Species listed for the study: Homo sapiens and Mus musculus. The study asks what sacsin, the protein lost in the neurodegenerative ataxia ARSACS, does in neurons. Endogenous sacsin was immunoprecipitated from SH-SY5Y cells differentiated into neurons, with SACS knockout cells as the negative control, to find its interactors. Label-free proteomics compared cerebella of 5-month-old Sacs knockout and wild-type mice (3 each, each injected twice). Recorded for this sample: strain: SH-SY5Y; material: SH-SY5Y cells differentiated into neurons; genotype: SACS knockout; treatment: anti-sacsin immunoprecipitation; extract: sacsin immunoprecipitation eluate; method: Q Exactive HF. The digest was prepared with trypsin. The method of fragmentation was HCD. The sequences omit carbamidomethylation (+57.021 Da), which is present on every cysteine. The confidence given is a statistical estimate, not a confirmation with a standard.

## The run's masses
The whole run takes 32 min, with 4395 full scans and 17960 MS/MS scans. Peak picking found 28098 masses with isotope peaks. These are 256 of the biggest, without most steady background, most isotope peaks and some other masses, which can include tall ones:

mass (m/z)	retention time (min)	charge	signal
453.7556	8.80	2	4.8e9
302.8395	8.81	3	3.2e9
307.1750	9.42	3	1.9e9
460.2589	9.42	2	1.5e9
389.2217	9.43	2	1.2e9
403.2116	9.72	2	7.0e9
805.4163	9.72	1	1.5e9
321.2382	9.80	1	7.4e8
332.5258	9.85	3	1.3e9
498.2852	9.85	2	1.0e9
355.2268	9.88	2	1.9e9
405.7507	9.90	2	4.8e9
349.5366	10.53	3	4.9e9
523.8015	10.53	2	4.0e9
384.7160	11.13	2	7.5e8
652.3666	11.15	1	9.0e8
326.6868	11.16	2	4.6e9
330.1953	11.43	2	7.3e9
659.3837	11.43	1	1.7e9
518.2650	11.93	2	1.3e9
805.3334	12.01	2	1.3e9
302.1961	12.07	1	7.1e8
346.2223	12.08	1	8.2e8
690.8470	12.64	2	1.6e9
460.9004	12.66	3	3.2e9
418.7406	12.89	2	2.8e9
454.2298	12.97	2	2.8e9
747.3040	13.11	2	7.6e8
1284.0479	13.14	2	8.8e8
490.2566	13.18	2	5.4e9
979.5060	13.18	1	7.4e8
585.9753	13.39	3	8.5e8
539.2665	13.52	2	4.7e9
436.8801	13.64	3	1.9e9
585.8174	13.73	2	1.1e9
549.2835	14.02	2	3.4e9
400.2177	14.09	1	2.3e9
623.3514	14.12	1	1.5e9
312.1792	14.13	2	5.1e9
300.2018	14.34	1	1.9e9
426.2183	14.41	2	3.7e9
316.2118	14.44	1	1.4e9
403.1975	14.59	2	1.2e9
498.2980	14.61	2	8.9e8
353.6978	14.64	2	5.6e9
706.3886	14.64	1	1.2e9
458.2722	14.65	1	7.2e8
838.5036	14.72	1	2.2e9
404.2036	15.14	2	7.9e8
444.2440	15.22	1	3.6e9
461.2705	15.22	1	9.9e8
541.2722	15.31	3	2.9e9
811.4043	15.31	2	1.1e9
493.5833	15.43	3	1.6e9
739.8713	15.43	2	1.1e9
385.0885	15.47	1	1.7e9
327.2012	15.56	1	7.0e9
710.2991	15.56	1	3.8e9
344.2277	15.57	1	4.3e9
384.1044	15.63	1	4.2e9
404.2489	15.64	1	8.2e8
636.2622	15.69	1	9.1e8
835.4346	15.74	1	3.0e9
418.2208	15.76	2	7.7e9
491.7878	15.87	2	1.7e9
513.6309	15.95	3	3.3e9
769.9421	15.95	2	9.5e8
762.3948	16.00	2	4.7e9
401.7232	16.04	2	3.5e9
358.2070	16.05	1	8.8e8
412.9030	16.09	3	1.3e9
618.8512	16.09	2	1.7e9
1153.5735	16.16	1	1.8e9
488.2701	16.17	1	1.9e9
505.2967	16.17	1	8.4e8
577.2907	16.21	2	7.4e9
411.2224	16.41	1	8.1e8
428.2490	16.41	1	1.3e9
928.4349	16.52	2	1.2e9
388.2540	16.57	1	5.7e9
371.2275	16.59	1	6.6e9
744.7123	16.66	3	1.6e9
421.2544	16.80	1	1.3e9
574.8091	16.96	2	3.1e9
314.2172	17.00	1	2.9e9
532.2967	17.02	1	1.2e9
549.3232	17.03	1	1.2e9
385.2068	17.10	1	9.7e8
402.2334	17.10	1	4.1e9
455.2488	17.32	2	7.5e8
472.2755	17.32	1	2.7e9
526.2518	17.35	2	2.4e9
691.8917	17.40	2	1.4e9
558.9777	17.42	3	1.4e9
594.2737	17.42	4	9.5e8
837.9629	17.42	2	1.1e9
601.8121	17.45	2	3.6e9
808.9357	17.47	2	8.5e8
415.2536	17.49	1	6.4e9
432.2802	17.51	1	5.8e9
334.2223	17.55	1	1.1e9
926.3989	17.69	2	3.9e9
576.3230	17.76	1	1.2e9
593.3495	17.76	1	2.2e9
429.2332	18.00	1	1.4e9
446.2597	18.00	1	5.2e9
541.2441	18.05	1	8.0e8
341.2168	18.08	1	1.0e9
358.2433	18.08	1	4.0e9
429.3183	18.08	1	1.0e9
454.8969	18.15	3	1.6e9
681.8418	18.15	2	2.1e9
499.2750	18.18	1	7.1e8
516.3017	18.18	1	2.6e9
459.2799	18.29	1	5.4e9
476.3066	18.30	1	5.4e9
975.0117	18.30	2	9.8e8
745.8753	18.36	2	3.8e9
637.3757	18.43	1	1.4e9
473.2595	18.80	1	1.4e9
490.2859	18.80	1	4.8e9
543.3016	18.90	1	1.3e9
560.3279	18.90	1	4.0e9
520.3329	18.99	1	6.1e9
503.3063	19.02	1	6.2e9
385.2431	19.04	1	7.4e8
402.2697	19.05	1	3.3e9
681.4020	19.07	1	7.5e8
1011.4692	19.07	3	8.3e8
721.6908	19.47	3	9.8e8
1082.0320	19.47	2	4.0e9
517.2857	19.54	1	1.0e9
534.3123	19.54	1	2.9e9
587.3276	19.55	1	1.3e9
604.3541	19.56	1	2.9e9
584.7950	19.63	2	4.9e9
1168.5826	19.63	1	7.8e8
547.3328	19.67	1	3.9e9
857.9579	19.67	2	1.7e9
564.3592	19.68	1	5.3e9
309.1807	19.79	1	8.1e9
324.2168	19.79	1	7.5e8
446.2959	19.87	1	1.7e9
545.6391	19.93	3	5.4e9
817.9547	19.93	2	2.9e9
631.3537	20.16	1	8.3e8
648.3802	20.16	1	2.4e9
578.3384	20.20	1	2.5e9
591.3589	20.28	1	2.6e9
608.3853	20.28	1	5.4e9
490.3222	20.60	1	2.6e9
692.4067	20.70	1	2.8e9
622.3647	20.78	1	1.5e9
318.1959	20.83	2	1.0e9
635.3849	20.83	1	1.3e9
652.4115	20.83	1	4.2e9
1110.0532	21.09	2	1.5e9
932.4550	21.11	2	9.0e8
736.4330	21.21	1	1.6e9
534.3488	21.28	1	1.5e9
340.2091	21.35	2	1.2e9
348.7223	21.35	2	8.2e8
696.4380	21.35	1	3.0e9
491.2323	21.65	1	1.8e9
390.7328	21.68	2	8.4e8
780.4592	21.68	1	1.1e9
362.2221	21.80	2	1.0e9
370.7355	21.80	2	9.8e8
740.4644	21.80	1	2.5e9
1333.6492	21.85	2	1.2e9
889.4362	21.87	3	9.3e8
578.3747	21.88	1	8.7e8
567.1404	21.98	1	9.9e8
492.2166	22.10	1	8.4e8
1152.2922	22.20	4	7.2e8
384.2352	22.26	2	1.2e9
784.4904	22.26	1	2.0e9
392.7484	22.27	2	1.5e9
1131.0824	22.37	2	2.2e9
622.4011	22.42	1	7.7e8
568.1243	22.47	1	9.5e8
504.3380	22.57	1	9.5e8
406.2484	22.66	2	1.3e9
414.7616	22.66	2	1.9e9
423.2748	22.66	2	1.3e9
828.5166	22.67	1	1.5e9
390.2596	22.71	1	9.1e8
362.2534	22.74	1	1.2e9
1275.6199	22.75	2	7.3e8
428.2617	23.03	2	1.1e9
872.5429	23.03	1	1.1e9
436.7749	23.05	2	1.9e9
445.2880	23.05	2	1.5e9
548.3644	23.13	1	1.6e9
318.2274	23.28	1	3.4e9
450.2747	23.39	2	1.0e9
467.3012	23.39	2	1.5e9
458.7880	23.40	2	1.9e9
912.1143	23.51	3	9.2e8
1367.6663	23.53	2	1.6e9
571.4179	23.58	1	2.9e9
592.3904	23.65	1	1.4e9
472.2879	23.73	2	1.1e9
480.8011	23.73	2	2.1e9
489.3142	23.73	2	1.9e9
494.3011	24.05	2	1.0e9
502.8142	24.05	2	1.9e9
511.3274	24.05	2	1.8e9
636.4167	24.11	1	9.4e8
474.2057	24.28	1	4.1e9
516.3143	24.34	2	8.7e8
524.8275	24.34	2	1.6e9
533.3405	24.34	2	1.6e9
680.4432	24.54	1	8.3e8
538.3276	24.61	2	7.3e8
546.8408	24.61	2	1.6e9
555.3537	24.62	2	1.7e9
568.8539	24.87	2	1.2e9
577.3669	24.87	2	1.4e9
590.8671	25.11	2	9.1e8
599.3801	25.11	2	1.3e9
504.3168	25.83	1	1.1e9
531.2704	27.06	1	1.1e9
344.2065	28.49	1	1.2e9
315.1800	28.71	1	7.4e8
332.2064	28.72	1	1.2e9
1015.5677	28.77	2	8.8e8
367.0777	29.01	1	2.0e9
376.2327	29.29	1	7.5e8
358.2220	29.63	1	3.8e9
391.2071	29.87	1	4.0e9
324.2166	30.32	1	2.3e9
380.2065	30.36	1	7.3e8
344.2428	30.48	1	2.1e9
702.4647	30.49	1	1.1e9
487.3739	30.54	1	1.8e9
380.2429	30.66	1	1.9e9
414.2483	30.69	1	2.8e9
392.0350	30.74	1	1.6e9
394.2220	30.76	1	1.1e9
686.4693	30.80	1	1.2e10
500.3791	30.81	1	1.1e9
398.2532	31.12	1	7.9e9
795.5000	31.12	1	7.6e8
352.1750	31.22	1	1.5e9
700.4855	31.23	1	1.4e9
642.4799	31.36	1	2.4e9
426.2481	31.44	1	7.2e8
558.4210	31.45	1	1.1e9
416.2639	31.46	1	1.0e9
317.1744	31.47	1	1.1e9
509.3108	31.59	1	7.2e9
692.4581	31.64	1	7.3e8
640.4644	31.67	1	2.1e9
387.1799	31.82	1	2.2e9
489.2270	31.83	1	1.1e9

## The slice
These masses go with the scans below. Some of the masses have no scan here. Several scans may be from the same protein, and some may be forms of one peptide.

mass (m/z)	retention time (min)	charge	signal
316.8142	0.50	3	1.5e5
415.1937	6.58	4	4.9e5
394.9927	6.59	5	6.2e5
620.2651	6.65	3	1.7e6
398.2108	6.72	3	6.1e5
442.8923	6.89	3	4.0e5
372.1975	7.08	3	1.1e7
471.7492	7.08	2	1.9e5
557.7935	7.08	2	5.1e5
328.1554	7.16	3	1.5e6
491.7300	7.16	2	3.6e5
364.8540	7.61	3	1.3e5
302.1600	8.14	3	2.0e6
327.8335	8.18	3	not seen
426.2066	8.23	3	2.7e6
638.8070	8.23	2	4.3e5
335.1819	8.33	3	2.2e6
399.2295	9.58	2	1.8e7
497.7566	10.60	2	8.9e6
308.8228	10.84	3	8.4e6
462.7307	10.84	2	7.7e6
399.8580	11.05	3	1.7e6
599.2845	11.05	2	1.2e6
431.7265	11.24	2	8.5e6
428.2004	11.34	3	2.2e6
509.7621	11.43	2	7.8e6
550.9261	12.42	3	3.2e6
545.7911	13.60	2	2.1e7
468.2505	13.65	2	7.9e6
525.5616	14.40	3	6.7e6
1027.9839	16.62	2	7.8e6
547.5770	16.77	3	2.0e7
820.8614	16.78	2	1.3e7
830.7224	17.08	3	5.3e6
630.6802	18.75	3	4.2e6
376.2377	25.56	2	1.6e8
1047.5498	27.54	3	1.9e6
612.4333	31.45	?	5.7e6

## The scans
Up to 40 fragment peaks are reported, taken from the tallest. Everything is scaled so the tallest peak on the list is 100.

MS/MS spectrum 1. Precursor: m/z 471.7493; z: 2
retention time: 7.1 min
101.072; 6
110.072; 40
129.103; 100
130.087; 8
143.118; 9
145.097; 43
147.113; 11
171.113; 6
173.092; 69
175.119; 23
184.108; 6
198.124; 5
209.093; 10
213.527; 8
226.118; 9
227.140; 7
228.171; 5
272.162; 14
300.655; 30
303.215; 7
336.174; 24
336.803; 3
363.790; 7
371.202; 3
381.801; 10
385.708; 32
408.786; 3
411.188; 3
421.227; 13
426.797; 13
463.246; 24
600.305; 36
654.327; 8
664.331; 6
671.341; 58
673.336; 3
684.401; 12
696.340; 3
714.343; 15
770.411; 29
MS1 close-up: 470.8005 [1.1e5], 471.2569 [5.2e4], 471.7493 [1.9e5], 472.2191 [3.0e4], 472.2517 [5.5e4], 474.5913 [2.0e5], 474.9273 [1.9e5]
Assigned peaks:
ion	m/z
immonium H	110.072
int AV-28	143.118
a2	145.097
int AV	171.113
b2	173.092
y1	175.119
b3	272.162
y4^2	300.655
y2	303.215
y5^2	336.174
y6^2	385.708
y7^2	421.227
y3	463.246
y4	600.305
y5	671.341
y6	770.411
Leading candidate: TAVAHCKR
Certainty: confident
From: Small ribosomal subunit protein uS9 (RPS16, P62249)

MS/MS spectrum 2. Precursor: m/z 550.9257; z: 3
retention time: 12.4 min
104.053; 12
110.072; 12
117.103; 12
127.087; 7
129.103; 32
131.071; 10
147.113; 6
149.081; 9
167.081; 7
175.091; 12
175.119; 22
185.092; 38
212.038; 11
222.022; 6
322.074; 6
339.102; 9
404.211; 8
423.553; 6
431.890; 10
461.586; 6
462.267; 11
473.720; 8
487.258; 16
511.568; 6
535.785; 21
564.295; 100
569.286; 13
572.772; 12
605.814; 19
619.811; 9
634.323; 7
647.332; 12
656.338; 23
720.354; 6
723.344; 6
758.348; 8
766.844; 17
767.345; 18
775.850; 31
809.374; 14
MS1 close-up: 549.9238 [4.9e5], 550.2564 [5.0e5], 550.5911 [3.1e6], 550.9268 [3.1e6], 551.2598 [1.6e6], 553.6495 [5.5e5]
Assigned peaks:
ion	m/z
immonium M	104.053
y1	175.119
b4	462.267
b6	723.344
Leading candidate: KYGLNM[Oxidation]CRQCFR via the M+2 peak
Certainty: tentative
From: Small ribosomal subunit protein uS14 (RPS29, P62273), if the peptide is right

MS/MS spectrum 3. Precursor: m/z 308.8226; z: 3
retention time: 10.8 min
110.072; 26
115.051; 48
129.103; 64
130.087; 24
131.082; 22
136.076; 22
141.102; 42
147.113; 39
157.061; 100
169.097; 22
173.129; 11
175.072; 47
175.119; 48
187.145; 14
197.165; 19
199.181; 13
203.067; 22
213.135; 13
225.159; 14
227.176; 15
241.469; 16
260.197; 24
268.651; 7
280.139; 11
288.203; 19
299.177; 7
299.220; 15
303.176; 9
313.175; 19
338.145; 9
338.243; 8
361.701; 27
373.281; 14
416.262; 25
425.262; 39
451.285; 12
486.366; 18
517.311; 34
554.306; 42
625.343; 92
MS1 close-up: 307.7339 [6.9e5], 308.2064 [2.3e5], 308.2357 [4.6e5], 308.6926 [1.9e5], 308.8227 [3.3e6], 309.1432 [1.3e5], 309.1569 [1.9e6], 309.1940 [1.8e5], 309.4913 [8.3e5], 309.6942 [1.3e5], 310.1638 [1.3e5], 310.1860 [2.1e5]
Assigned peaks:
ion	m/z
immonium H	110.072
a2	175.072
y1	175.119
b2	203.067
y3^2	213.135
y6^3	241.469
y4-18^2	268.651
y2	288.203
y5^2	313.175
int AEH	338.145
y6^2	361.701
y3	425.262
y4	554.306
y5	625.343
Leading candidate: SDPAEHLR
Certainty: confident
From: Nucleotidyltransferase MB21D2 (MB21D2, Q8IYB1)

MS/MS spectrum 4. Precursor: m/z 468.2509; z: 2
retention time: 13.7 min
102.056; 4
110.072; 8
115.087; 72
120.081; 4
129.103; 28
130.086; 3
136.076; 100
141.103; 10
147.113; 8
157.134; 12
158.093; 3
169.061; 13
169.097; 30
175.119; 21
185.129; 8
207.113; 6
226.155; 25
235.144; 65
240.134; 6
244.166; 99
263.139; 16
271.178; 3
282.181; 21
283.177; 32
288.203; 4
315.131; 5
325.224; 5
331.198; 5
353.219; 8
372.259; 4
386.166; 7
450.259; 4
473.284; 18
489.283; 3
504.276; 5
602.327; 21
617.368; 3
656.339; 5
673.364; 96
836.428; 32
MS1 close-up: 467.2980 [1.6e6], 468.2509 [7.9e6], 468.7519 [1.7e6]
Assigned peaks:
ion	m/z
immonium E	102.056
immonium Y	136.076
int AI-28	157.134
y1-17	158.093
y1	175.119
int AI	185.129
a2	235.144
b2	263.139
y2-17	271.178
y2	288.203
int AEN	315.131
int AENA	386.166
y4	473.284
y5	602.327
y6-17	656.339
y6	673.364
y7	836.428
Leading candidate: VYAENAIR
Certainty: confident
From: Charged multivesicular body protein 1a (CHMP1A, Q9HD42)

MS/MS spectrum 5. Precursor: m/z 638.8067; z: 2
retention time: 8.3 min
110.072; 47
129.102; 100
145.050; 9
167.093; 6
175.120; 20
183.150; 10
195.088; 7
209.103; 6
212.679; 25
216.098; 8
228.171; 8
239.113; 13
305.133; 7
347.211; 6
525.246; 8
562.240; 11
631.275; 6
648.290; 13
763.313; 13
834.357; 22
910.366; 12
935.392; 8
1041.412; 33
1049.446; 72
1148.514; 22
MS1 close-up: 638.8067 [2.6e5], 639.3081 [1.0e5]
Assigned peaks:
ion	m/z
y1	175.120
b2	228.171
y5	648.290
y6	763.313
y7	834.357
y9	1049.446
y10	1148.514
Leading candidate: KVNTADQCANR
Certainty: confident
From: Hepatocyte growth factor (HGF, P14210)

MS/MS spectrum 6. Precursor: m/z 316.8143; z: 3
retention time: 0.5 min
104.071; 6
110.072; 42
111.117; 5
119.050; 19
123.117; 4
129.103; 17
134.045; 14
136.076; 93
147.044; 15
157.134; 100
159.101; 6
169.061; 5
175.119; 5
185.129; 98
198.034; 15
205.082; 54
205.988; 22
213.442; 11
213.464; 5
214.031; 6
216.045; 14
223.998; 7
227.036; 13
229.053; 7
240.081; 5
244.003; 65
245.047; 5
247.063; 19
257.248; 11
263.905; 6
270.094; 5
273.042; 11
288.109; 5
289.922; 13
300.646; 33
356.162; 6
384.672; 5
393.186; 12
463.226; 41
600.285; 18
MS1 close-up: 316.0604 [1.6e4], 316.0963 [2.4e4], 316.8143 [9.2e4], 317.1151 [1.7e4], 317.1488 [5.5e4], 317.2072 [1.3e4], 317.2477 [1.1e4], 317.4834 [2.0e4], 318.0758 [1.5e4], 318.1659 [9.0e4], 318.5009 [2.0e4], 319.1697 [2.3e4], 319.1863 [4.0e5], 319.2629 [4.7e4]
Assigned peaks:
ion	m/z
immonium H	110.072
immonium Y	136.076
y1	175.119
y6^2	300.646
y7-17^2	356.162
y8-17^2	384.672
y8^2	393.186
y5	463.226
y6	600.285
Leading candidate: YGQHGSGSR
Certainty: fairly confident
From: Hornerin (HRNR, Q86YZ3), a common contaminant

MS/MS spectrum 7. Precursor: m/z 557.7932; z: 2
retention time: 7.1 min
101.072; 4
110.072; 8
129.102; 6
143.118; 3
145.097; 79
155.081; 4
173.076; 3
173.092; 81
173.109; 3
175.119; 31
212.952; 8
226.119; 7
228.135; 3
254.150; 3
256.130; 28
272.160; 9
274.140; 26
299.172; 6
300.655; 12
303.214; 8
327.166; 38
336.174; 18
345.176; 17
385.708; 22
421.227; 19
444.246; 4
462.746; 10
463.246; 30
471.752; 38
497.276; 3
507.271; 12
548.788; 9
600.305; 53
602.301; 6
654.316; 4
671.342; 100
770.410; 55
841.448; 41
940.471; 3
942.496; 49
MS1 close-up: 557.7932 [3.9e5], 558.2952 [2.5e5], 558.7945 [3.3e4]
Against scan 1, this peptide measures about 172.09 Da heavier. The two peak together, so the shorter may have broken off the longer in the ion source. Shared peaks include that scan's y2, y3, y4, y5, y5^2, y6, y6^2 and y7^2. Moved by the same mass: that scan's b3 to 444.246 (b5 here).
Assigned peaks:
ion	m/z
immonium H	110.072
a2	145.097
b2-18	155.081
b2	173.092
y1	175.119
int TAV-18	254.150
b3-18	256.130
int TAV	272.160
b3	274.140
y2	303.214
b4-18	327.166
y5^2	336.174
b4	345.176
y6^2	385.708
y7^2	421.227
b5	444.246
y8-18^2	462.746
y3	463.246
y8^2	471.752
b6-18	497.276
y9^2	507.271
parent-18^2	548.788
y4	600.305
y5-17	654.316
y5	671.342
y6	770.410
y7	841.448
b9	940.471
y8	942.496
Leading candidate: TATAVAHCKR
Certainty: confident
From: Small ribosomal subunit protein uS9 (RPS16, P62249)

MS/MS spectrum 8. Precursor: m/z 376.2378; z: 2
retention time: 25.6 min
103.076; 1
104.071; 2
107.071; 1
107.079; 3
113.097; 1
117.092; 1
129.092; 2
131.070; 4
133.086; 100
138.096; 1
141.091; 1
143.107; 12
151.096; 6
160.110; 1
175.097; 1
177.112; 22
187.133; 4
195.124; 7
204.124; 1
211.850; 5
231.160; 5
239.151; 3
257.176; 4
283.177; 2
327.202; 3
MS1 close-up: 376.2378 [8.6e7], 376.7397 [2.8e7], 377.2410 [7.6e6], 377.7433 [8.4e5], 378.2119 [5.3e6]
Assigned peaks: -
Leading candidate: unknown

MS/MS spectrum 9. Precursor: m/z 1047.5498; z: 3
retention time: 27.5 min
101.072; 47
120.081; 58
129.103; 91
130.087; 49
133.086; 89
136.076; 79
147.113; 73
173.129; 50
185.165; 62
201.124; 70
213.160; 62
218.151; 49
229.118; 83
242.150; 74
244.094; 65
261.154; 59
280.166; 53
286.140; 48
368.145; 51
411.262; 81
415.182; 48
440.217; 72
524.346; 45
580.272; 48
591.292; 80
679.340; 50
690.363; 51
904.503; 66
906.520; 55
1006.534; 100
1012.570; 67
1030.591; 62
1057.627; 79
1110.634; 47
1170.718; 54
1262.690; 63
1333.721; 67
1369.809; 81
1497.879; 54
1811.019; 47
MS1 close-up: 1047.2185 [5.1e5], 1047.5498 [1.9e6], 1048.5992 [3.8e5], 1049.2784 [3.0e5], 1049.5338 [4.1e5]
Assigned peaks:
ion	m/z
immonium Q	101.072
y1-18	129.103
y1-17	130.087
y1	147.113
a2	201.124
y2	218.151
b2	229.118
b3	286.140
b4	415.182
y9	1057.627
y10	1170.718
y12	1369.809
y13	1497.879
y16	1811.019
Leading candidate: LDGETTDLQDQIAELQAQIDELKLQLAK via the M+1 peak
Certainty: leaning
Other possibilities: LDGETTDLQ[Deamidated]DQIAELQAQIDELKLQLAK (doubtful); LDGETTDLQDQ[Deamidated]IAELQAQIDELKLQLAK (doubtful)
From: Myosin-10 (MYH10, P35580)

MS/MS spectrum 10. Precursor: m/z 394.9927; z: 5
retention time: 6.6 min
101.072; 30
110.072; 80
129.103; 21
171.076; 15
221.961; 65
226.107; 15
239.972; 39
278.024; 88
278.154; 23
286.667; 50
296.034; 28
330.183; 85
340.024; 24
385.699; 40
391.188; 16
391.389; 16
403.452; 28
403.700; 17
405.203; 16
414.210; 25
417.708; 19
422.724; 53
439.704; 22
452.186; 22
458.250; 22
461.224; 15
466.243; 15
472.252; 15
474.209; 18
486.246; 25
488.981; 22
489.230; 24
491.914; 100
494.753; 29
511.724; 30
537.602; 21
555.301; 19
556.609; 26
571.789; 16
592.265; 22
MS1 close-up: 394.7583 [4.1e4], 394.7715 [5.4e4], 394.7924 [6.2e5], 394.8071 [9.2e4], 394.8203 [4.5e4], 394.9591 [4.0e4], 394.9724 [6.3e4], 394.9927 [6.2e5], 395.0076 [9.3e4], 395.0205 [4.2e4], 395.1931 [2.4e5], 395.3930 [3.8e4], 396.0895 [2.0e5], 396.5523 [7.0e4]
Assigned peaks:
ion	m/z
a1	101.072
immonium H	110.072
y5-17^2	278.154
y5^2	286.667
y6^2	330.183
y7-17^2	385.699
parent-18^5	391.188
parent-17^5	391.389
y8-17^2	414.210
y8^2	422.724
b9-17^2	439.704
y4-17	458.250
y9^2	466.243
y15^3	491.914
y10^2	494.753
b11-17^2	511.724
y16^3	537.602
y5-17	555.301
y17^3	556.609
b13^2	592.265
Leading candidate: QSSGHGRQGSGSGQSPSRGR via the M+1 peak
Certainty: fairly confident
From: Hornerin (HRNR, Q86YZ3), a common contaminant

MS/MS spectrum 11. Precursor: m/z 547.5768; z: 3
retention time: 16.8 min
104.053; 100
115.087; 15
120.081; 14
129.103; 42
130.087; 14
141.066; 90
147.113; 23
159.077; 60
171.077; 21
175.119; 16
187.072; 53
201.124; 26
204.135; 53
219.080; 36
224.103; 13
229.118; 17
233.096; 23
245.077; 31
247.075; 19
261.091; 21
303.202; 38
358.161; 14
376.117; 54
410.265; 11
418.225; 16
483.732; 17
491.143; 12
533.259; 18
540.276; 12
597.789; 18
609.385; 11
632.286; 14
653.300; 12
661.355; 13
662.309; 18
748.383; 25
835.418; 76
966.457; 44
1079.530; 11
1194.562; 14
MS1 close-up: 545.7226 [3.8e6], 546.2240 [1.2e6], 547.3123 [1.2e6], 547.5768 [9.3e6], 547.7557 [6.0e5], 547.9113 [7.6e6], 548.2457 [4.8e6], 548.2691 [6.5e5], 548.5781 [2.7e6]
Assigned peaks:
ion	m/z
immonium M	104.053
y1-18	129.103
y1-17	130.087
y1	147.113
a2	159.077
b2	187.072
int DL-28	201.124
y2	204.135
int MS	219.080
int DL	229.118
int ME-28	233.096
int ED	245.077
int DM	247.075
int ME	261.091
y3	303.202
int EDL	358.161
int DME	376.117
y4	418.225
y9^2	483.732
int DMED	491.143
y5	533.259
y10^2	540.276
y11^2	597.789
y12-18^2	653.300
y6	661.355
y12^2	662.309
y7	748.383
y8	835.418
y9	966.457
y10	1079.530
y11	1194.562
Leading candidate: ADMEDLMSSKDDVGK
Certainty: confident
From: Myosin-10 (MYH10, P35580)

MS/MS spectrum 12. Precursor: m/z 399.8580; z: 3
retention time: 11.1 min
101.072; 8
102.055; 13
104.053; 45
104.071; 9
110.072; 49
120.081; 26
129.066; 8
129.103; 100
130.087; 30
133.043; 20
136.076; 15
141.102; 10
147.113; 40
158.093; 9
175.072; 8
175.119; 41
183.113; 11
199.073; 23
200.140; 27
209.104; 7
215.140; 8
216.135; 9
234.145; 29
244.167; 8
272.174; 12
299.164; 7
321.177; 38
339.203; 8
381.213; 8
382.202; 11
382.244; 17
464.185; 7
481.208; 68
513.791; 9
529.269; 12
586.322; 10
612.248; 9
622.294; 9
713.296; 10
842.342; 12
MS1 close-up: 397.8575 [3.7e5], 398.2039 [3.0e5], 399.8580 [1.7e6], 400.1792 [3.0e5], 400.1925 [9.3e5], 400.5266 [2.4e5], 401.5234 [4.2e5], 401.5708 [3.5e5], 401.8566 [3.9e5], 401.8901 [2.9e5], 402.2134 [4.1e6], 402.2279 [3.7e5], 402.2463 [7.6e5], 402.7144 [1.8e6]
Assigned peaks:
ion	m/z
immonium E	102.055
immonium M	104.053
y1-18	129.103
y1-17	130.087
immonium C(cam)	133.043
y1	147.113
int SS	175.072
a2	200.140
y2-18	216.135
y2	234.145
y3	321.177
b3-17	339.203
y4-17	464.185
y4	481.208
b5	586.322
y5	612.248
y6	713.296
y7	842.342
Leading candidate: NLKETMCSSK
Certainty: confident
From: Unconventional myosin-Ic (MYO1C, O00159)

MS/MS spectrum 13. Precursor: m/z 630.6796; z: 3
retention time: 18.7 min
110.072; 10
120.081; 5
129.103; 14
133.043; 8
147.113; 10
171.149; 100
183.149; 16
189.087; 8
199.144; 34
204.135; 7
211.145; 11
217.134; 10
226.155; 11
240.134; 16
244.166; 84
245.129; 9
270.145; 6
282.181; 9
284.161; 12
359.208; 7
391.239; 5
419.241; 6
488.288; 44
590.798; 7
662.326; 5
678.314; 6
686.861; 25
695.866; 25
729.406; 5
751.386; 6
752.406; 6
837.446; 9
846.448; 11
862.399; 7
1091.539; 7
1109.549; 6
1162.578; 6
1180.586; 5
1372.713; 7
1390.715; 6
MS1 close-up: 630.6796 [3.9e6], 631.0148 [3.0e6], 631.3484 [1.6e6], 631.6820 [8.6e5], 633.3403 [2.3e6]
Assigned peaks:
ion	m/z
y1-18	129.103
y1	147.113
b12^2	686.861
y12^2	695.866
y13^2	752.406
b8-17	837.446
b12	1372.713
y12	1390.715
Leading candidate: QGAKINEIRQM[Oxidation]SGAQIK via the M+2 peak
Certainty: leaning
From: Poly(rC)-binding protein 2 (PCBP2, Q15366), if the peptide is right

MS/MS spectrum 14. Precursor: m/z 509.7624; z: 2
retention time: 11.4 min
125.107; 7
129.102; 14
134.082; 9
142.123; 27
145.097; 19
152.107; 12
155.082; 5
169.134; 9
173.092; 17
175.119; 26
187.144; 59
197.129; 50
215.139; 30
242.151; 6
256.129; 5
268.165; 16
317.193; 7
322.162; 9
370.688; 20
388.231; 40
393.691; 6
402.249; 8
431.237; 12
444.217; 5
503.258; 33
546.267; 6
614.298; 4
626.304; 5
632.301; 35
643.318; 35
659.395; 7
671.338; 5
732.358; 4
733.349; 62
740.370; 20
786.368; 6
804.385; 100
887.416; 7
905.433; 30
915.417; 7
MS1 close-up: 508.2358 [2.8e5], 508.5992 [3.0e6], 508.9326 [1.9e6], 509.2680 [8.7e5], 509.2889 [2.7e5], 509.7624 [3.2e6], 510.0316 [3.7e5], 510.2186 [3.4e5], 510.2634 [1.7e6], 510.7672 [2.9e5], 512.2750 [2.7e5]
Assigned peaks: -
Leading candidate: no confident match

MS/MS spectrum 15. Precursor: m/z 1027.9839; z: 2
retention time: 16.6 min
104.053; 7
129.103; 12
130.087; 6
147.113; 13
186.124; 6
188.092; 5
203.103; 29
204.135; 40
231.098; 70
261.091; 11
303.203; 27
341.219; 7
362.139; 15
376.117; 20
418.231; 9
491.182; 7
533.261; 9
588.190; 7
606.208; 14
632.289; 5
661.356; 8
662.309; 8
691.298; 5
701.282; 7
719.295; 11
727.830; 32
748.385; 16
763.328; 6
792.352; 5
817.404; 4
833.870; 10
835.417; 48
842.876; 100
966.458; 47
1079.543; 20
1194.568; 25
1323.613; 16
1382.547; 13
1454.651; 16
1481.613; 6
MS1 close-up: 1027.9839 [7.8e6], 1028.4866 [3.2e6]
Assigned peaks:
ion	m/z
immonium M	104.053
y1-18	129.103
y1-17	130.087
y1	147.113
y2-18	186.124
y2	204.135
y3	303.203
y4	418.231
y5	533.261
y6	661.356
y12^2	662.309
y7	748.385
y8-18	817.404
y8	835.417
y9	966.458
y10	1079.543
y11	1194.568
y12	1323.613
Leading candidate: QLRADM[Oxidation]EDLMSSKDDVGK via the M+1 peak
Certainty: confident
From: Myosin-10 (MYH10, P35580)

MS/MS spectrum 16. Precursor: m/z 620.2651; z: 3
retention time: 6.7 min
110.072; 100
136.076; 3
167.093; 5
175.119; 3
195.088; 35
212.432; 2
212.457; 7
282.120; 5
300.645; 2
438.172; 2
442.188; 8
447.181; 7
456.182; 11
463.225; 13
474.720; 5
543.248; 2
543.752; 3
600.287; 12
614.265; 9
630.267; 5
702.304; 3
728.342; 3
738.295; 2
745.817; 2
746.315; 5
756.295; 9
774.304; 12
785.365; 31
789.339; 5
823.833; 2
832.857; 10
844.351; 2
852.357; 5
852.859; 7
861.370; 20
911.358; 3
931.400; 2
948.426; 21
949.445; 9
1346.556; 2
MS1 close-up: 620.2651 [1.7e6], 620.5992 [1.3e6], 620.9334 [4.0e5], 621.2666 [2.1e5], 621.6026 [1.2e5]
Compared with scan 6, this peptide measures about 910.35 Da heavier. Shared peaks include scan 6's y1, y5, y6 and y6^2.
Assigned peaks:
ion	m/z
immonium H	110.072
immonium Y	136.076
a2	167.093
y1	175.119
b2	195.088
b3	282.120
y6^2	300.645
b5-18	438.172
b10-18^2	447.181
b5	456.182
y5	463.225
y9^2	474.720
y10^2	543.248
y10^2 M+1	543.752
y6	600.287
parent-18^3	614.265
b13^2	630.267
y14^2	702.304
y7	728.342
y15^2	745.817
b9-18	756.295
b9	774.304
y8	785.365
y16^2	789.339
y17-18^2	823.833
y17^2	832.857
y18-18^2	852.357
y18-17^2	852.859
y18^2	861.370
b10	911.358
y9-17	931.400
y9	948.426
Leading candidate: HGSSSGSSSHYGQHGSGSR
Certainty: confident
From: Hornerin (HRNR, Q86YZ3), a common contaminant

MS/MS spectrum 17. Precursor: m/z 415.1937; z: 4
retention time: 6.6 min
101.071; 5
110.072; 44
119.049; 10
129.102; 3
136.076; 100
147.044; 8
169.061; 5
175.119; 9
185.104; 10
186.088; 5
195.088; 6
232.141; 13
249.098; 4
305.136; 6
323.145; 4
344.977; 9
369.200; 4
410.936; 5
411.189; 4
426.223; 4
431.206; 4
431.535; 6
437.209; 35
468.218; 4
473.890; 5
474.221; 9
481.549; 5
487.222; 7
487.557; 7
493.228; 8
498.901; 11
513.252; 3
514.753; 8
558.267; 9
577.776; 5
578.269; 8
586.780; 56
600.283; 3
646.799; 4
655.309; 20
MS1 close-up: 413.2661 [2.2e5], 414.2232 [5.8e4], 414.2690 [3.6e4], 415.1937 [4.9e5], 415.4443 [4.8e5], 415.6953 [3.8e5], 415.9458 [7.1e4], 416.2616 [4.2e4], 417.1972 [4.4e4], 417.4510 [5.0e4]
Assigned peaks:
ion	m/z
immonium Q	101.071
immonium H	110.072
immonium Y	136.076
y1	175.119
y3^2	185.104
int GQ	186.088
int HG	195.088
y2	232.141
int GQH	323.145
y3	369.200
parent-17^4	410.936
parent-17^4 M+1	411.189
y4	426.223
y13^3	437.209
y15^3	498.901
y5	513.252
y10^2	514.753
y11^2	558.267
y12-18^2	577.776
y12-17^2	578.269
y12^2	586.780
y6	600.283
y13-17^2	646.799
y13^2	655.309
Leading candidate: YGQHGSGSRQSSGHGR
Certainty: confident
From: Hornerin (HRNR, Q86YZ3), a common contaminant

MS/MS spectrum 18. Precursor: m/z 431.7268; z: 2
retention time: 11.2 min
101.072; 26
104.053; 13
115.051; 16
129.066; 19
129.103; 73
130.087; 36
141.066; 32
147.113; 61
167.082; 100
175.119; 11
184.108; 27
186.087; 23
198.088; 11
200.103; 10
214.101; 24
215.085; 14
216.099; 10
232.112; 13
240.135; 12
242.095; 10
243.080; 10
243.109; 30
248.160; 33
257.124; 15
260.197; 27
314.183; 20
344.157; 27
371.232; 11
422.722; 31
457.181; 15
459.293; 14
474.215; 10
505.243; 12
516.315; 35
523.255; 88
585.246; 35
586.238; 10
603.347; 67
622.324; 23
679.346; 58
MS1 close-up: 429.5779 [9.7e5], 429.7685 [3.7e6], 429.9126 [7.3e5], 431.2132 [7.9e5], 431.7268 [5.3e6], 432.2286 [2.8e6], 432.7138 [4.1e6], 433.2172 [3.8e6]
Assigned peaks:
ion	m/z
a1	101.072
immonium M	104.053
y1-18	129.103
y1-17	130.087
y1	147.113
int SGA-18	198.088
int SGA	216.099
a2	232.112
b2-18	242.095
b2-17	243.080
int GAQ	257.124
y2	260.197
int SGAQ	344.157
y3-17	371.232
parent-18^2	422.722
y4	459.293
y5	516.315
b6-18	585.246
y6	603.347
Leading candidate: QMSGAQIK
Certainty: confident
From: Poly(rC)-binding protein 2 (PCBP2, Q15366) (or a close relative)

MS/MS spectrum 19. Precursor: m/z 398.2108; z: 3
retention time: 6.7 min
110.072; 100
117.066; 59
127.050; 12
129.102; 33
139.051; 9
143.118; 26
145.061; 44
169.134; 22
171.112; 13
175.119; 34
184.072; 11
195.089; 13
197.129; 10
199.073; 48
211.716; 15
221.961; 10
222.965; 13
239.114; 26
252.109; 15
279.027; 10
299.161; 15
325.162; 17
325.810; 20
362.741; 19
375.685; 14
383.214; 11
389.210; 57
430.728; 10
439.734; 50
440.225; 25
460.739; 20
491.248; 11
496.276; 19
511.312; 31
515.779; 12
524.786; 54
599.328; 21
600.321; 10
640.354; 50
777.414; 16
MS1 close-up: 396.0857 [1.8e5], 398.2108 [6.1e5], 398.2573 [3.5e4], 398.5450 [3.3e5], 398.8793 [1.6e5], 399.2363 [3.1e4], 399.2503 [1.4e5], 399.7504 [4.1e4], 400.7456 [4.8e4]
Assigned peaks:
ion	m/z
immonium H	110.072
a2	117.066
b2-18	127.050
y1-18	129.102
int GL-28	143.118
b2	145.061
int GL	171.112
b3-18	184.072
int TH	239.114
y6^2	389.210
y7-18^2	430.728
y7^2	439.734
y8^2	496.276
y4	511.312
y9-18^2	515.779
y9^2	524.786
y5	640.354
y6	777.414
Leading candidate: GSGLTHEAHRK
Certainty: confident
From: Meteorin-like protein (METRNL, Q641Q3)

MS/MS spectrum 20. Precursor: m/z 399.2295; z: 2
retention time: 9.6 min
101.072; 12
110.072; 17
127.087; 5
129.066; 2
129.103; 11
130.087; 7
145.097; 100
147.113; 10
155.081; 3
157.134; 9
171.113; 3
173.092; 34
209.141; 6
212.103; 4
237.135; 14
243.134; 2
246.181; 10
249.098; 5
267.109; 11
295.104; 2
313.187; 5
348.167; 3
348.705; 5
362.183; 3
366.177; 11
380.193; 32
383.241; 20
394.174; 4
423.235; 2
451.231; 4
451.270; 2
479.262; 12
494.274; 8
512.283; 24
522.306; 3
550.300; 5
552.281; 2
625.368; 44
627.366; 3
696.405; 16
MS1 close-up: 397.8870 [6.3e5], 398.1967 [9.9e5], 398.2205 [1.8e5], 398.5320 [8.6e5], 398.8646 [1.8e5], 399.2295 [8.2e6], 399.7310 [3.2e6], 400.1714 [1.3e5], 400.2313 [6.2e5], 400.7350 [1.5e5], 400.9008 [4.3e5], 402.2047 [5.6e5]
Assigned peaks:
ion	m/z
immonium H	110.072
y1-18	129.103
y1-17	130.087
a2	145.097
y1	147.113
b2-18	155.081
b2	173.092
int HV-28	209.141
int HV	237.135
int IE	243.134
y2	246.181
int EH-18	249.098
int EH	267.109
y5^2	313.187
int EHV-18	348.167
y6^2	348.705
int IEH-18	362.183
int EHV	366.177
int IEH	380.193
y3	383.241
int AIEH	451.231
int IEHV	479.262
y4-18	494.274
y4	512.283
b5	552.281
y5	625.368
y6	696.405
Leading candidate: TAIEHVK
Certainty: confident
From: Nucleotidyltransferase MB21D2 (MB21D2, Q8IYB1)

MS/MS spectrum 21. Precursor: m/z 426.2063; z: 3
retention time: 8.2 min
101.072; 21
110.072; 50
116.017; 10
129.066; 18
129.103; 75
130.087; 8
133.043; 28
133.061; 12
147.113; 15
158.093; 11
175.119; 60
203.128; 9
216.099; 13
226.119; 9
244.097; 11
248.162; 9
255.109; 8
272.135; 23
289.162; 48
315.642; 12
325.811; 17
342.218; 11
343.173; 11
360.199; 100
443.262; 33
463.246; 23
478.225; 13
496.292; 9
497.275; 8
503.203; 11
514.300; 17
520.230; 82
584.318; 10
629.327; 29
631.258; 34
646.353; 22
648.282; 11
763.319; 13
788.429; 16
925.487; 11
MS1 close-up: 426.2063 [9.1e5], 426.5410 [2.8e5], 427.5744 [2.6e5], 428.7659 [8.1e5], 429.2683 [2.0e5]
Assigned peaks:
ion	m/z
immonium Q	101.072
immonium C(cam)	133.043
y1-17	158.093
y1	175.119
int NT	216.099
y2-17	272.135
y2	289.162
b3	342.218
y3-17	343.173
y3	360.199
b4	443.262
b5-18	496.292
b5-17	497.275
y4-17	503.203
b5	514.300
y4	520.230
b6	629.327
y5-17	631.258
y6	763.319
Leading candidate: KVNTADQCANR
Certainty: confident
From: Hepatocyte growth factor (HGF, P14210)

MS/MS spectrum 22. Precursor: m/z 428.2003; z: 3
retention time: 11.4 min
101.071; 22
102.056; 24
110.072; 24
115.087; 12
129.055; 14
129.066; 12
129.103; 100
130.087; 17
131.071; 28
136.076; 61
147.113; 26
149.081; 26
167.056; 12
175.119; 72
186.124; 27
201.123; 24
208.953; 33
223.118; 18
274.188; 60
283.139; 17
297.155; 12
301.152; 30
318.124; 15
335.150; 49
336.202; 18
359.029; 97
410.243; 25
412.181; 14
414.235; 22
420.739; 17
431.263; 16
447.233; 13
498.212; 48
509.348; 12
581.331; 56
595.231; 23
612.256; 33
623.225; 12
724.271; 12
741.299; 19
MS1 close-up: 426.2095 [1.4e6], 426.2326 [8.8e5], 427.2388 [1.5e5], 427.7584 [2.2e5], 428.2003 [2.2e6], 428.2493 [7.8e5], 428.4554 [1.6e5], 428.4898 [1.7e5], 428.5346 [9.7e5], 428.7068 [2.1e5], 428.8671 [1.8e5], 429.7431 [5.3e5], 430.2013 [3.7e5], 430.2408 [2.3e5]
Assigned peaks:
ion	m/z
immonium Q	101.071
immonium E	102.056
immonium Y	136.076
y1	175.119
b2	186.124
b3-18	283.139
b3	301.152
y2-17	318.124
y2	335.150
b4	414.235
y3	498.212
y4-17	595.231
y4	612.256
y5-17	724.271
y5	741.299
Leading candidate: GKDLQENYCR
Certainty: confident
From: Hepatocyte growth factor (HGF, P14210)

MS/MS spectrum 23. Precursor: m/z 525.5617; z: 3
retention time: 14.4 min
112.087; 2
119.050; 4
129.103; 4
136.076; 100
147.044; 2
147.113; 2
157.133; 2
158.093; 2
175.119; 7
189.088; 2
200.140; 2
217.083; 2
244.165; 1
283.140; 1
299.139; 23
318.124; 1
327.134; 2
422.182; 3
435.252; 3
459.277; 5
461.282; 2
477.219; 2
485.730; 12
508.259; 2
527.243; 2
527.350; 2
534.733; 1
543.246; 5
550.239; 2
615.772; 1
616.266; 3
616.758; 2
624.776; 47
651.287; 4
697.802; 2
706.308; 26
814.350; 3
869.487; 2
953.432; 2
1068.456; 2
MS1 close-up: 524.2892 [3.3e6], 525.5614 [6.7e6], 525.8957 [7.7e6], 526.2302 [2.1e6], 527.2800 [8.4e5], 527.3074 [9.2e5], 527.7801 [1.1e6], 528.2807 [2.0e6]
Assigned peaks:
ion	m/z
immonium R-17	112.087
immonium Y	136.076
y1-17	158.093
y1	175.119
a2	299.139
y2-17	318.124
b2	327.134
y3	422.182
y7-17^2	477.219
y7^2	485.730
y8-17^2	534.733
y8^2	543.246
y4	550.239
y9-18^2	615.772
y9-17^2	616.266
y9^2	624.776
y5	651.287
y10^2	706.308
y6	814.350
y7-17	953.432
y8-17	1068.456
Leading candidate: YYYDRYTQSCR
Certainty: confident
From: Tissue factor pathway inhibitor 2 (TFPI2, P48307)

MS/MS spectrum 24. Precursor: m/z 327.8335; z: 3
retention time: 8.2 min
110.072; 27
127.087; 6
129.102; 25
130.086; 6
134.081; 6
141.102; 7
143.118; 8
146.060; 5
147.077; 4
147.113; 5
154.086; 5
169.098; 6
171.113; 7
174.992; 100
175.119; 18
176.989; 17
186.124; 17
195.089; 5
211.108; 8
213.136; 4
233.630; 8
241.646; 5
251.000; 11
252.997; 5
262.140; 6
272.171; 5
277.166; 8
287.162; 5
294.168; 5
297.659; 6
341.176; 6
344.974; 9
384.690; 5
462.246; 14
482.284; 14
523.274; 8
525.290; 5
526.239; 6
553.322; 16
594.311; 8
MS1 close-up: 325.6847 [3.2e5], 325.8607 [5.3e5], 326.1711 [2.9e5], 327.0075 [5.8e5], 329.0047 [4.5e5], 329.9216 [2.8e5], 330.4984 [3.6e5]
Assigned peaks:
ion	m/z
immonium H	110.072
y1	175.119
a2	186.124
y4^2	233.630
y5^2	262.140
y2	272.171
y6^2	297.659
y7^2	341.176
y8^2	384.690
y5	523.274
y6	594.311
Leading candidate: NVSSAGHGPR
Certainty: confident
From: GRB2-associated-binding protein 2 (GAB2, Q9UQC2)

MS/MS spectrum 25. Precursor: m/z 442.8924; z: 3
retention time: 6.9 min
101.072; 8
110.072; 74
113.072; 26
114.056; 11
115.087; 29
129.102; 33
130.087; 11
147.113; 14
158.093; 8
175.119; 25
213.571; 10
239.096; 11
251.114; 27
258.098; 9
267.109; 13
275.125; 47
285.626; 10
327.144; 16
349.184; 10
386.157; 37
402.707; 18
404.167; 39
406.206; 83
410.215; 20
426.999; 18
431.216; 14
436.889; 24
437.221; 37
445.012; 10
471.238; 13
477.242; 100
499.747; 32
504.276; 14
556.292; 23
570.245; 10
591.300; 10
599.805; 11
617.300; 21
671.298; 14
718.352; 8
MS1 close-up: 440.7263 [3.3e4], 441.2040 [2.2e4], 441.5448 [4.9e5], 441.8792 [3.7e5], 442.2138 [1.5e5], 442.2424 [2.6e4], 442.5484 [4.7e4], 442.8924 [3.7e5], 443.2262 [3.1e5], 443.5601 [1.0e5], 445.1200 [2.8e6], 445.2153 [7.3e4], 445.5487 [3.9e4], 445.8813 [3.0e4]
Assigned peaks:
ion	m/z
a1	101.072
immonium H	110.072
y1-17	158.093
y1	175.119
y8^2	402.707
y4	406.206
parent-18^3	436.889
parent-17^3	437.221
y9^2	471.238
y10^2	499.747
y11^2	556.292
y12-17^2	591.300
y12^2	599.805
Leading candidate: QSLGHGRQGSGSR
Certainty: confident
From: Hornerin (HRNR, Q86YZ3), a common contaminant

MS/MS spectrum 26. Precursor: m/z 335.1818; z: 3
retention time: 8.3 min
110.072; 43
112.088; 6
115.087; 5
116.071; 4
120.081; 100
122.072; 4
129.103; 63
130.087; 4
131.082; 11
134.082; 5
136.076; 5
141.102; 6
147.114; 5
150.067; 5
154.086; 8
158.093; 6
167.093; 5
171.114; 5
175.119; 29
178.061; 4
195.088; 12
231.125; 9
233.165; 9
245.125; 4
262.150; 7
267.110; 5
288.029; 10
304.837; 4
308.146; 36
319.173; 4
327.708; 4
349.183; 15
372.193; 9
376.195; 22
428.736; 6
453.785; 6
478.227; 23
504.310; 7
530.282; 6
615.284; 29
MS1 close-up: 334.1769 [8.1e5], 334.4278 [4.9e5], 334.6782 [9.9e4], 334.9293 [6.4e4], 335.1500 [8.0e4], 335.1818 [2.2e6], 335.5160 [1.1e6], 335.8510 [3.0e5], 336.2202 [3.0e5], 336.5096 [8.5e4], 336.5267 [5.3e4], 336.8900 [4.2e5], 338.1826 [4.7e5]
Assigned peaks:
ion	m/z
immonium H	110.072
immonium R-17	112.088
immonium F	120.081
y1-17	158.093
y1	175.119
a2	233.165
y2-17	245.125
y2	262.150
int HE	267.110
y5^2	308.146
b5-18^2	319.173
y3	349.183
y6^2	372.193
y7^2	428.736
y4	478.227
y5	615.284
Leading candidate: FLKHESSR
Certainty: confident
From: Corepressor interacting with RBPJ 1 (CIR1, Q86X95)

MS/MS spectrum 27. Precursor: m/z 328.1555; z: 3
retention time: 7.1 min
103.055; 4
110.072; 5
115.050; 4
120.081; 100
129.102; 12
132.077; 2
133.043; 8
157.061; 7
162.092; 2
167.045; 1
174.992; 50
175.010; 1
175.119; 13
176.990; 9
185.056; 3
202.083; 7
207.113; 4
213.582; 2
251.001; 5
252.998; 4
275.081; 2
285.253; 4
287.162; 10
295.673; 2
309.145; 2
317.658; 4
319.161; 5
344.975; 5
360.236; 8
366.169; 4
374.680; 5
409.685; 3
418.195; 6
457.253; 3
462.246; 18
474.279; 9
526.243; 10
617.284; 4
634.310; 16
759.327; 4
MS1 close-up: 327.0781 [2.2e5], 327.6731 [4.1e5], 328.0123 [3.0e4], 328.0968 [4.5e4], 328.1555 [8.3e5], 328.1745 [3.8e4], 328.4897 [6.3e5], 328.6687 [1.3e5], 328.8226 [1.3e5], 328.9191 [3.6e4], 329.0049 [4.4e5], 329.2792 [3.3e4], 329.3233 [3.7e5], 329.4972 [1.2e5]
Assigned peaks:
ion	m/z
immonium F	120.081
immonium C(cam)	133.043
y1	175.119
int SN	202.083
a2	207.113
int NC	275.081
y5-17^2	309.145
y5^2	317.658
y3	360.236
y6-17^2	366.169
y6^2	374.680
y7-17^2	409.685
y7^2	418.195
y4-17	457.253
y4	474.279
y5-17	617.284
y5	634.310
Leading candidate: FSNCNGKR
Certainty: confident
From: Cadherin-2 (CDH2, P19022)

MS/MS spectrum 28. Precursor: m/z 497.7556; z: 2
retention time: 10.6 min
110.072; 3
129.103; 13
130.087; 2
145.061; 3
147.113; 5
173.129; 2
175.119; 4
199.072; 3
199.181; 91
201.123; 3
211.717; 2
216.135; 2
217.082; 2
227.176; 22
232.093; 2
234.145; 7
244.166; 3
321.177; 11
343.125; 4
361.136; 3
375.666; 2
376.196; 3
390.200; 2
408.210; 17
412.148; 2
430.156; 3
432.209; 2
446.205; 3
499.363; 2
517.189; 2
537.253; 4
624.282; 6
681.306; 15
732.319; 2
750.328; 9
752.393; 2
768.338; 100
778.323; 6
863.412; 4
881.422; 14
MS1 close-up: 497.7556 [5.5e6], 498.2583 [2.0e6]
Assigned peaks:
ion	m/z
y1-18	129.103
y1-17	130.087
int SG	145.061
y1	147.113
int LS-28	173.129
int SE-18	199.072
a2	199.181
int LS	201.123
y2-18	216.135
int SE	217.082
b2	227.176
int SGS	232.093
y2	234.145
y3	321.177
int SGSE	361.136
y8-18^2	375.666
y4-18	390.200
y4	408.210
y9-18^2	432.209
y5	537.253
y6	624.282
y7	681.306
y8-18	750.328
y8	768.338
y9-18	863.412
y9	881.422
Leading candidate: LLSGSESSSK
Certainty: confident
From: Protein FAM133B (FAM133B, Q5BKY9)

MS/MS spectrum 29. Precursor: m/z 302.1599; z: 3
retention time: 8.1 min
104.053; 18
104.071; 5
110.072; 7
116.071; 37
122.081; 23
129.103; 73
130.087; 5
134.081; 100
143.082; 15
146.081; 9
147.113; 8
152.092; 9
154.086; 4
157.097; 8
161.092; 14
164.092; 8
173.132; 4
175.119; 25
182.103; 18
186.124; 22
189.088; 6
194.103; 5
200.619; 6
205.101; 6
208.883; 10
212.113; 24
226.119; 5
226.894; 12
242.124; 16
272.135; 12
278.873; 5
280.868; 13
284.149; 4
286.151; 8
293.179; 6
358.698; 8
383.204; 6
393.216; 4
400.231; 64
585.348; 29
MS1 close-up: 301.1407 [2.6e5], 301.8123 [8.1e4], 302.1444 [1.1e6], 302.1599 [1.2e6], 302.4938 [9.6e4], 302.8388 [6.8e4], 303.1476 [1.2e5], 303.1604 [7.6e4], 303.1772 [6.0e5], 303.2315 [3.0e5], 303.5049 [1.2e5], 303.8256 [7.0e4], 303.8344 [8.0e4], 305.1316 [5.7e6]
Assigned peaks:
ion	m/z
immonium M	104.053
y2^2	152.092
a2	161.092
y1	175.119
b2	189.088
y3^2	200.619
y2-17	286.151
y5^2	293.179
y6^2	358.698
y3-17	383.204
y3	400.231
y5	585.348
Leading candidate: STMGKPQR
Certainty: confident
From: Large ribosomal subunit protein uL1 (RPL10A, P62906)

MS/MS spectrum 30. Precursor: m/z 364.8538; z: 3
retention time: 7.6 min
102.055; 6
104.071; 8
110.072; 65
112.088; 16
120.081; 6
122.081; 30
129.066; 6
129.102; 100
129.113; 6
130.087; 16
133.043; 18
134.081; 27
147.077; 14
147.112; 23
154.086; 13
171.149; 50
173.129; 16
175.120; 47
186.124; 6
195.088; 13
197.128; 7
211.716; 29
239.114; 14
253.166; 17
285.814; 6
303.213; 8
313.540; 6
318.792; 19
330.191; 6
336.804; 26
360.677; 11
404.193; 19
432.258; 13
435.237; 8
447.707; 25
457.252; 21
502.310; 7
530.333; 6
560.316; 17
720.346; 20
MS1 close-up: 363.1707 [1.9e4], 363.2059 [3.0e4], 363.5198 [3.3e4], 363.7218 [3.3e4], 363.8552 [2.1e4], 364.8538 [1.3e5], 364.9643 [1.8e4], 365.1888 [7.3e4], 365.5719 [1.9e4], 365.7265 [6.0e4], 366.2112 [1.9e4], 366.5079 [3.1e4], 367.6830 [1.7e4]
Assigned peaks:
ion	m/z
immonium E	102.055
immonium R-17	112.088
immonium R	129.113
immonium C(cam)	133.043
a2	171.149
y1	175.120
y2	303.213
y5^2	360.677
y6^2	404.193
y3	432.258
y7^2	447.707
y4	560.316
y5	720.346
Leading candidate: VVSSCQEKR
Certainty: confident
From: Cation-independent mannose-6-phosphate receptor (IGF2R, P11717)

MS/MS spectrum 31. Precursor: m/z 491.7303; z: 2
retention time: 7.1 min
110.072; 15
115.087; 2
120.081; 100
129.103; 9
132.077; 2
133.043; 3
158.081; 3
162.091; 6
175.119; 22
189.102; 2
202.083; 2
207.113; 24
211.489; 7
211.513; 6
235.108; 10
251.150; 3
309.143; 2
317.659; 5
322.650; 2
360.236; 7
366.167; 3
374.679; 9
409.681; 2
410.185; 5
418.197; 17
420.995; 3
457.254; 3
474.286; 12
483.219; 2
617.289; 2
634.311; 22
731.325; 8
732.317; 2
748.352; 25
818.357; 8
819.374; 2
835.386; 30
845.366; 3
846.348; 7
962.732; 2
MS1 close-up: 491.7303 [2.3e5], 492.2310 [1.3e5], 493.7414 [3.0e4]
The same neutral mass as scan 27, at another charge and at about the same time. The peaks in common include that scan's y1, y3, y5, y5^2, y6^2 and y7^2.
Assigned peaks:
ion	m/z
immonium F	120.081
immonium C(cam)	133.043
y1	175.119
int SN	202.083
a2	207.113
b2	235.108
y5-17^2	309.143
y5^2	317.659
y3	360.236
y6-17^2	366.167
y6^2	374.679
y7-17^2	409.681
y7^2	418.197
y4-17	457.254
parent-17^2	483.219
y5-17	617.289
y5	634.311
y6-17	731.325
y6	748.352
y7-17	818.357
y7	835.386
Leading candidate: FSNCNGKR
Certainty: confident
From: Cadherin-2 (CDH2, P19022)

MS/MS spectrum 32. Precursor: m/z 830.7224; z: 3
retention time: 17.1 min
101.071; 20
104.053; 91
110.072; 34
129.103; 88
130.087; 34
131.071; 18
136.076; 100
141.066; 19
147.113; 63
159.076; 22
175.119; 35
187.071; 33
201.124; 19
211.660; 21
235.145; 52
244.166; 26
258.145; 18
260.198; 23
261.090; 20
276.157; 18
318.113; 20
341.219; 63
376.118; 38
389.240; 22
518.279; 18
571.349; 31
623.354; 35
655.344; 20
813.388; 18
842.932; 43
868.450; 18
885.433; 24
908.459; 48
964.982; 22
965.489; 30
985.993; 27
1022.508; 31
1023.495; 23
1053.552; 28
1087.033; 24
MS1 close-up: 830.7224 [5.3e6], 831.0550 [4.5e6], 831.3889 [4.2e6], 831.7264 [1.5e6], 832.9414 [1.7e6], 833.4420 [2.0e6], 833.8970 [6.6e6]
Relative to scan 11, this peptide measures about 849.44 Da heavier. The peaks in common include that scan's b2 and y1. Moved by the same mass, divided by the ion's charge: scan 11's y9^2 to 908.459 (y16^2 here), y10^2 to 964.982 (y17^2 here), y11^2 to 1022.508 (y18^2 here), y12^2 to 1087.033 (y19^2 here).
Assigned peaks:
ion	m/z
immonium M	104.053
immonium H	110.072
y1-18	129.103
y1-17	130.087
y1	147.113
a2	159.076
b2	187.071
y2-18	258.145
int ME	261.090
y2	276.157
b3	318.113
int DME	376.118
y3	389.240
y4	518.279
y5	655.344
y15^2	842.932
y7	868.450
y16^2	908.459
y17^2	964.982
y17^2 M+1	965.489
y18^2	1022.508
y19^2	1087.033
Leading candidate: ADMEDLMSSKDDVGKNVHELEK
Certainty: confident
From: Myosin-10 (MYH10, P35580)

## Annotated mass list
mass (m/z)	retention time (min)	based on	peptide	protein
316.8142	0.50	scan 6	YGQHGSGSR	HRNR, a contaminant
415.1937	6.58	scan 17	YGQHGSGSRQSSGHGR	HRNR, a contaminant
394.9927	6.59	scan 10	QSSGHGRQGSGSGQSPSRGR via the M+1 peak	HRNR, a contaminant
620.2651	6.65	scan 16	HGSSSGSSSHYGQHGSGSR	HRNR, a contaminant
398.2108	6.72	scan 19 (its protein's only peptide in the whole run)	GSGLTHEAHRK	METRNL (rests on one peptide)
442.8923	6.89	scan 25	QSLGHGRQGSGSR	HRNR, a contaminant
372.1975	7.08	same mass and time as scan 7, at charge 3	TATAVAHCKR	RPS16
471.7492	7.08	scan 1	TAVAHCKR	RPS16
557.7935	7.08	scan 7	TATAVAHCKR	RPS16
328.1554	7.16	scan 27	FSNCNGKR	CDH2
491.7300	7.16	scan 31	FSNCNGKR	CDH2
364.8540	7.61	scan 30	VVSSCQEKR	IGF2R
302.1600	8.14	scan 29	STMGKPQR	RPL10A
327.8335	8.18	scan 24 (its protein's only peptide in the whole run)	NVSSAGHGPR	GAB2 (rests on one peptide)
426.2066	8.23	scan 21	KVNTADQCANR	HGF
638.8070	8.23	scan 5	KVNTADQCANR	HGF
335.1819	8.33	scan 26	FLKHESSR	CIR1
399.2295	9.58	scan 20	TAIEHVK	MB21D2
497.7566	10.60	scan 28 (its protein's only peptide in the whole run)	LLSGSESSSK	FAM133B (rests on one peptide)
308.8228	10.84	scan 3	SDPAEHLR	MB21D2
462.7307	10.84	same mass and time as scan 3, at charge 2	SDPAEHLR	MB21D2
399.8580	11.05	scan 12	NLKETMCSSK	MYO1C
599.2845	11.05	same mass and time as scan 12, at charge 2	NLKETMCSSK	MYO1C
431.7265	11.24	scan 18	QMSGAQIK	PCBP2 (or a close relative)
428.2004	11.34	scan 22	GKDLQENYCR	HGF
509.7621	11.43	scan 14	not assigned	-
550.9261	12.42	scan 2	KYGLNM[Oxidation]CRQCFR via the M+2 peak (uncertain)	RPS29, if the peptide is right
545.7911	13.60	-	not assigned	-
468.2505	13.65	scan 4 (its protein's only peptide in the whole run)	VYAENAIR	CHMP1A (rests on one peptide)
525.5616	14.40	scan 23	YYYDRYTQSCR	TFPI2
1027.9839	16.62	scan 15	QLRADM[Oxidation]EDLMSSKDDVGK via the M+1 peak	MYH10
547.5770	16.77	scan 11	ADMEDLMSSKDDVGK	MYH10
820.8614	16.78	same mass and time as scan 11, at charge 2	ADMEDLMSSKDDVGK	MYH10
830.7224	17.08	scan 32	ADMEDLMSSKDDVGKNVHELEK	MYH10
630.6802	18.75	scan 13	QGAKINEIRQM[Oxidation]SGAQIK via the M+2 peak (uncertain)	PCBP2, if the peptide is right
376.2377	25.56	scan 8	not assigned	-
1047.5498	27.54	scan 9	LDGETTDLQDQIAELQAQIDELKLQLAK via the M+1 peak (modification uncertain)	MYH10
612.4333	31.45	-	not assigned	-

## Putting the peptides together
- Scans 1 and 7: 2 peptides of Small ribosomal subunit protein uS9 (RPS16, P62249). These scans cover residues 18-27 of its 146 residues.
- Scans 3 and 20: 2 peptides of Nucleotidyltransferase MB21D2 (MB21D2, Q8IYB1). These scans cover residues 405-419 of its 491 residues.
- Scans 5, 21 and 22: 2 peptides of Hepatocyte growth factor (HGF, P14210). These scans cover residues 63-73 and 169-178 of its 728 residues.
- Scans 6, 10, 16, 17 and 25: 5 peptides of Hornerin (HRNR, Q86YZ3), a common contaminant. These scans cover residues 283-304, 1209-1234 and 1698-1717 of its 2850 residues.
- Scans 9, 11, 15 and 32: 4 peptides of Myosin-10 (MYH10, P35580). These scans cover residues 1060-1087 and 1508-1532 of its 1976 residues.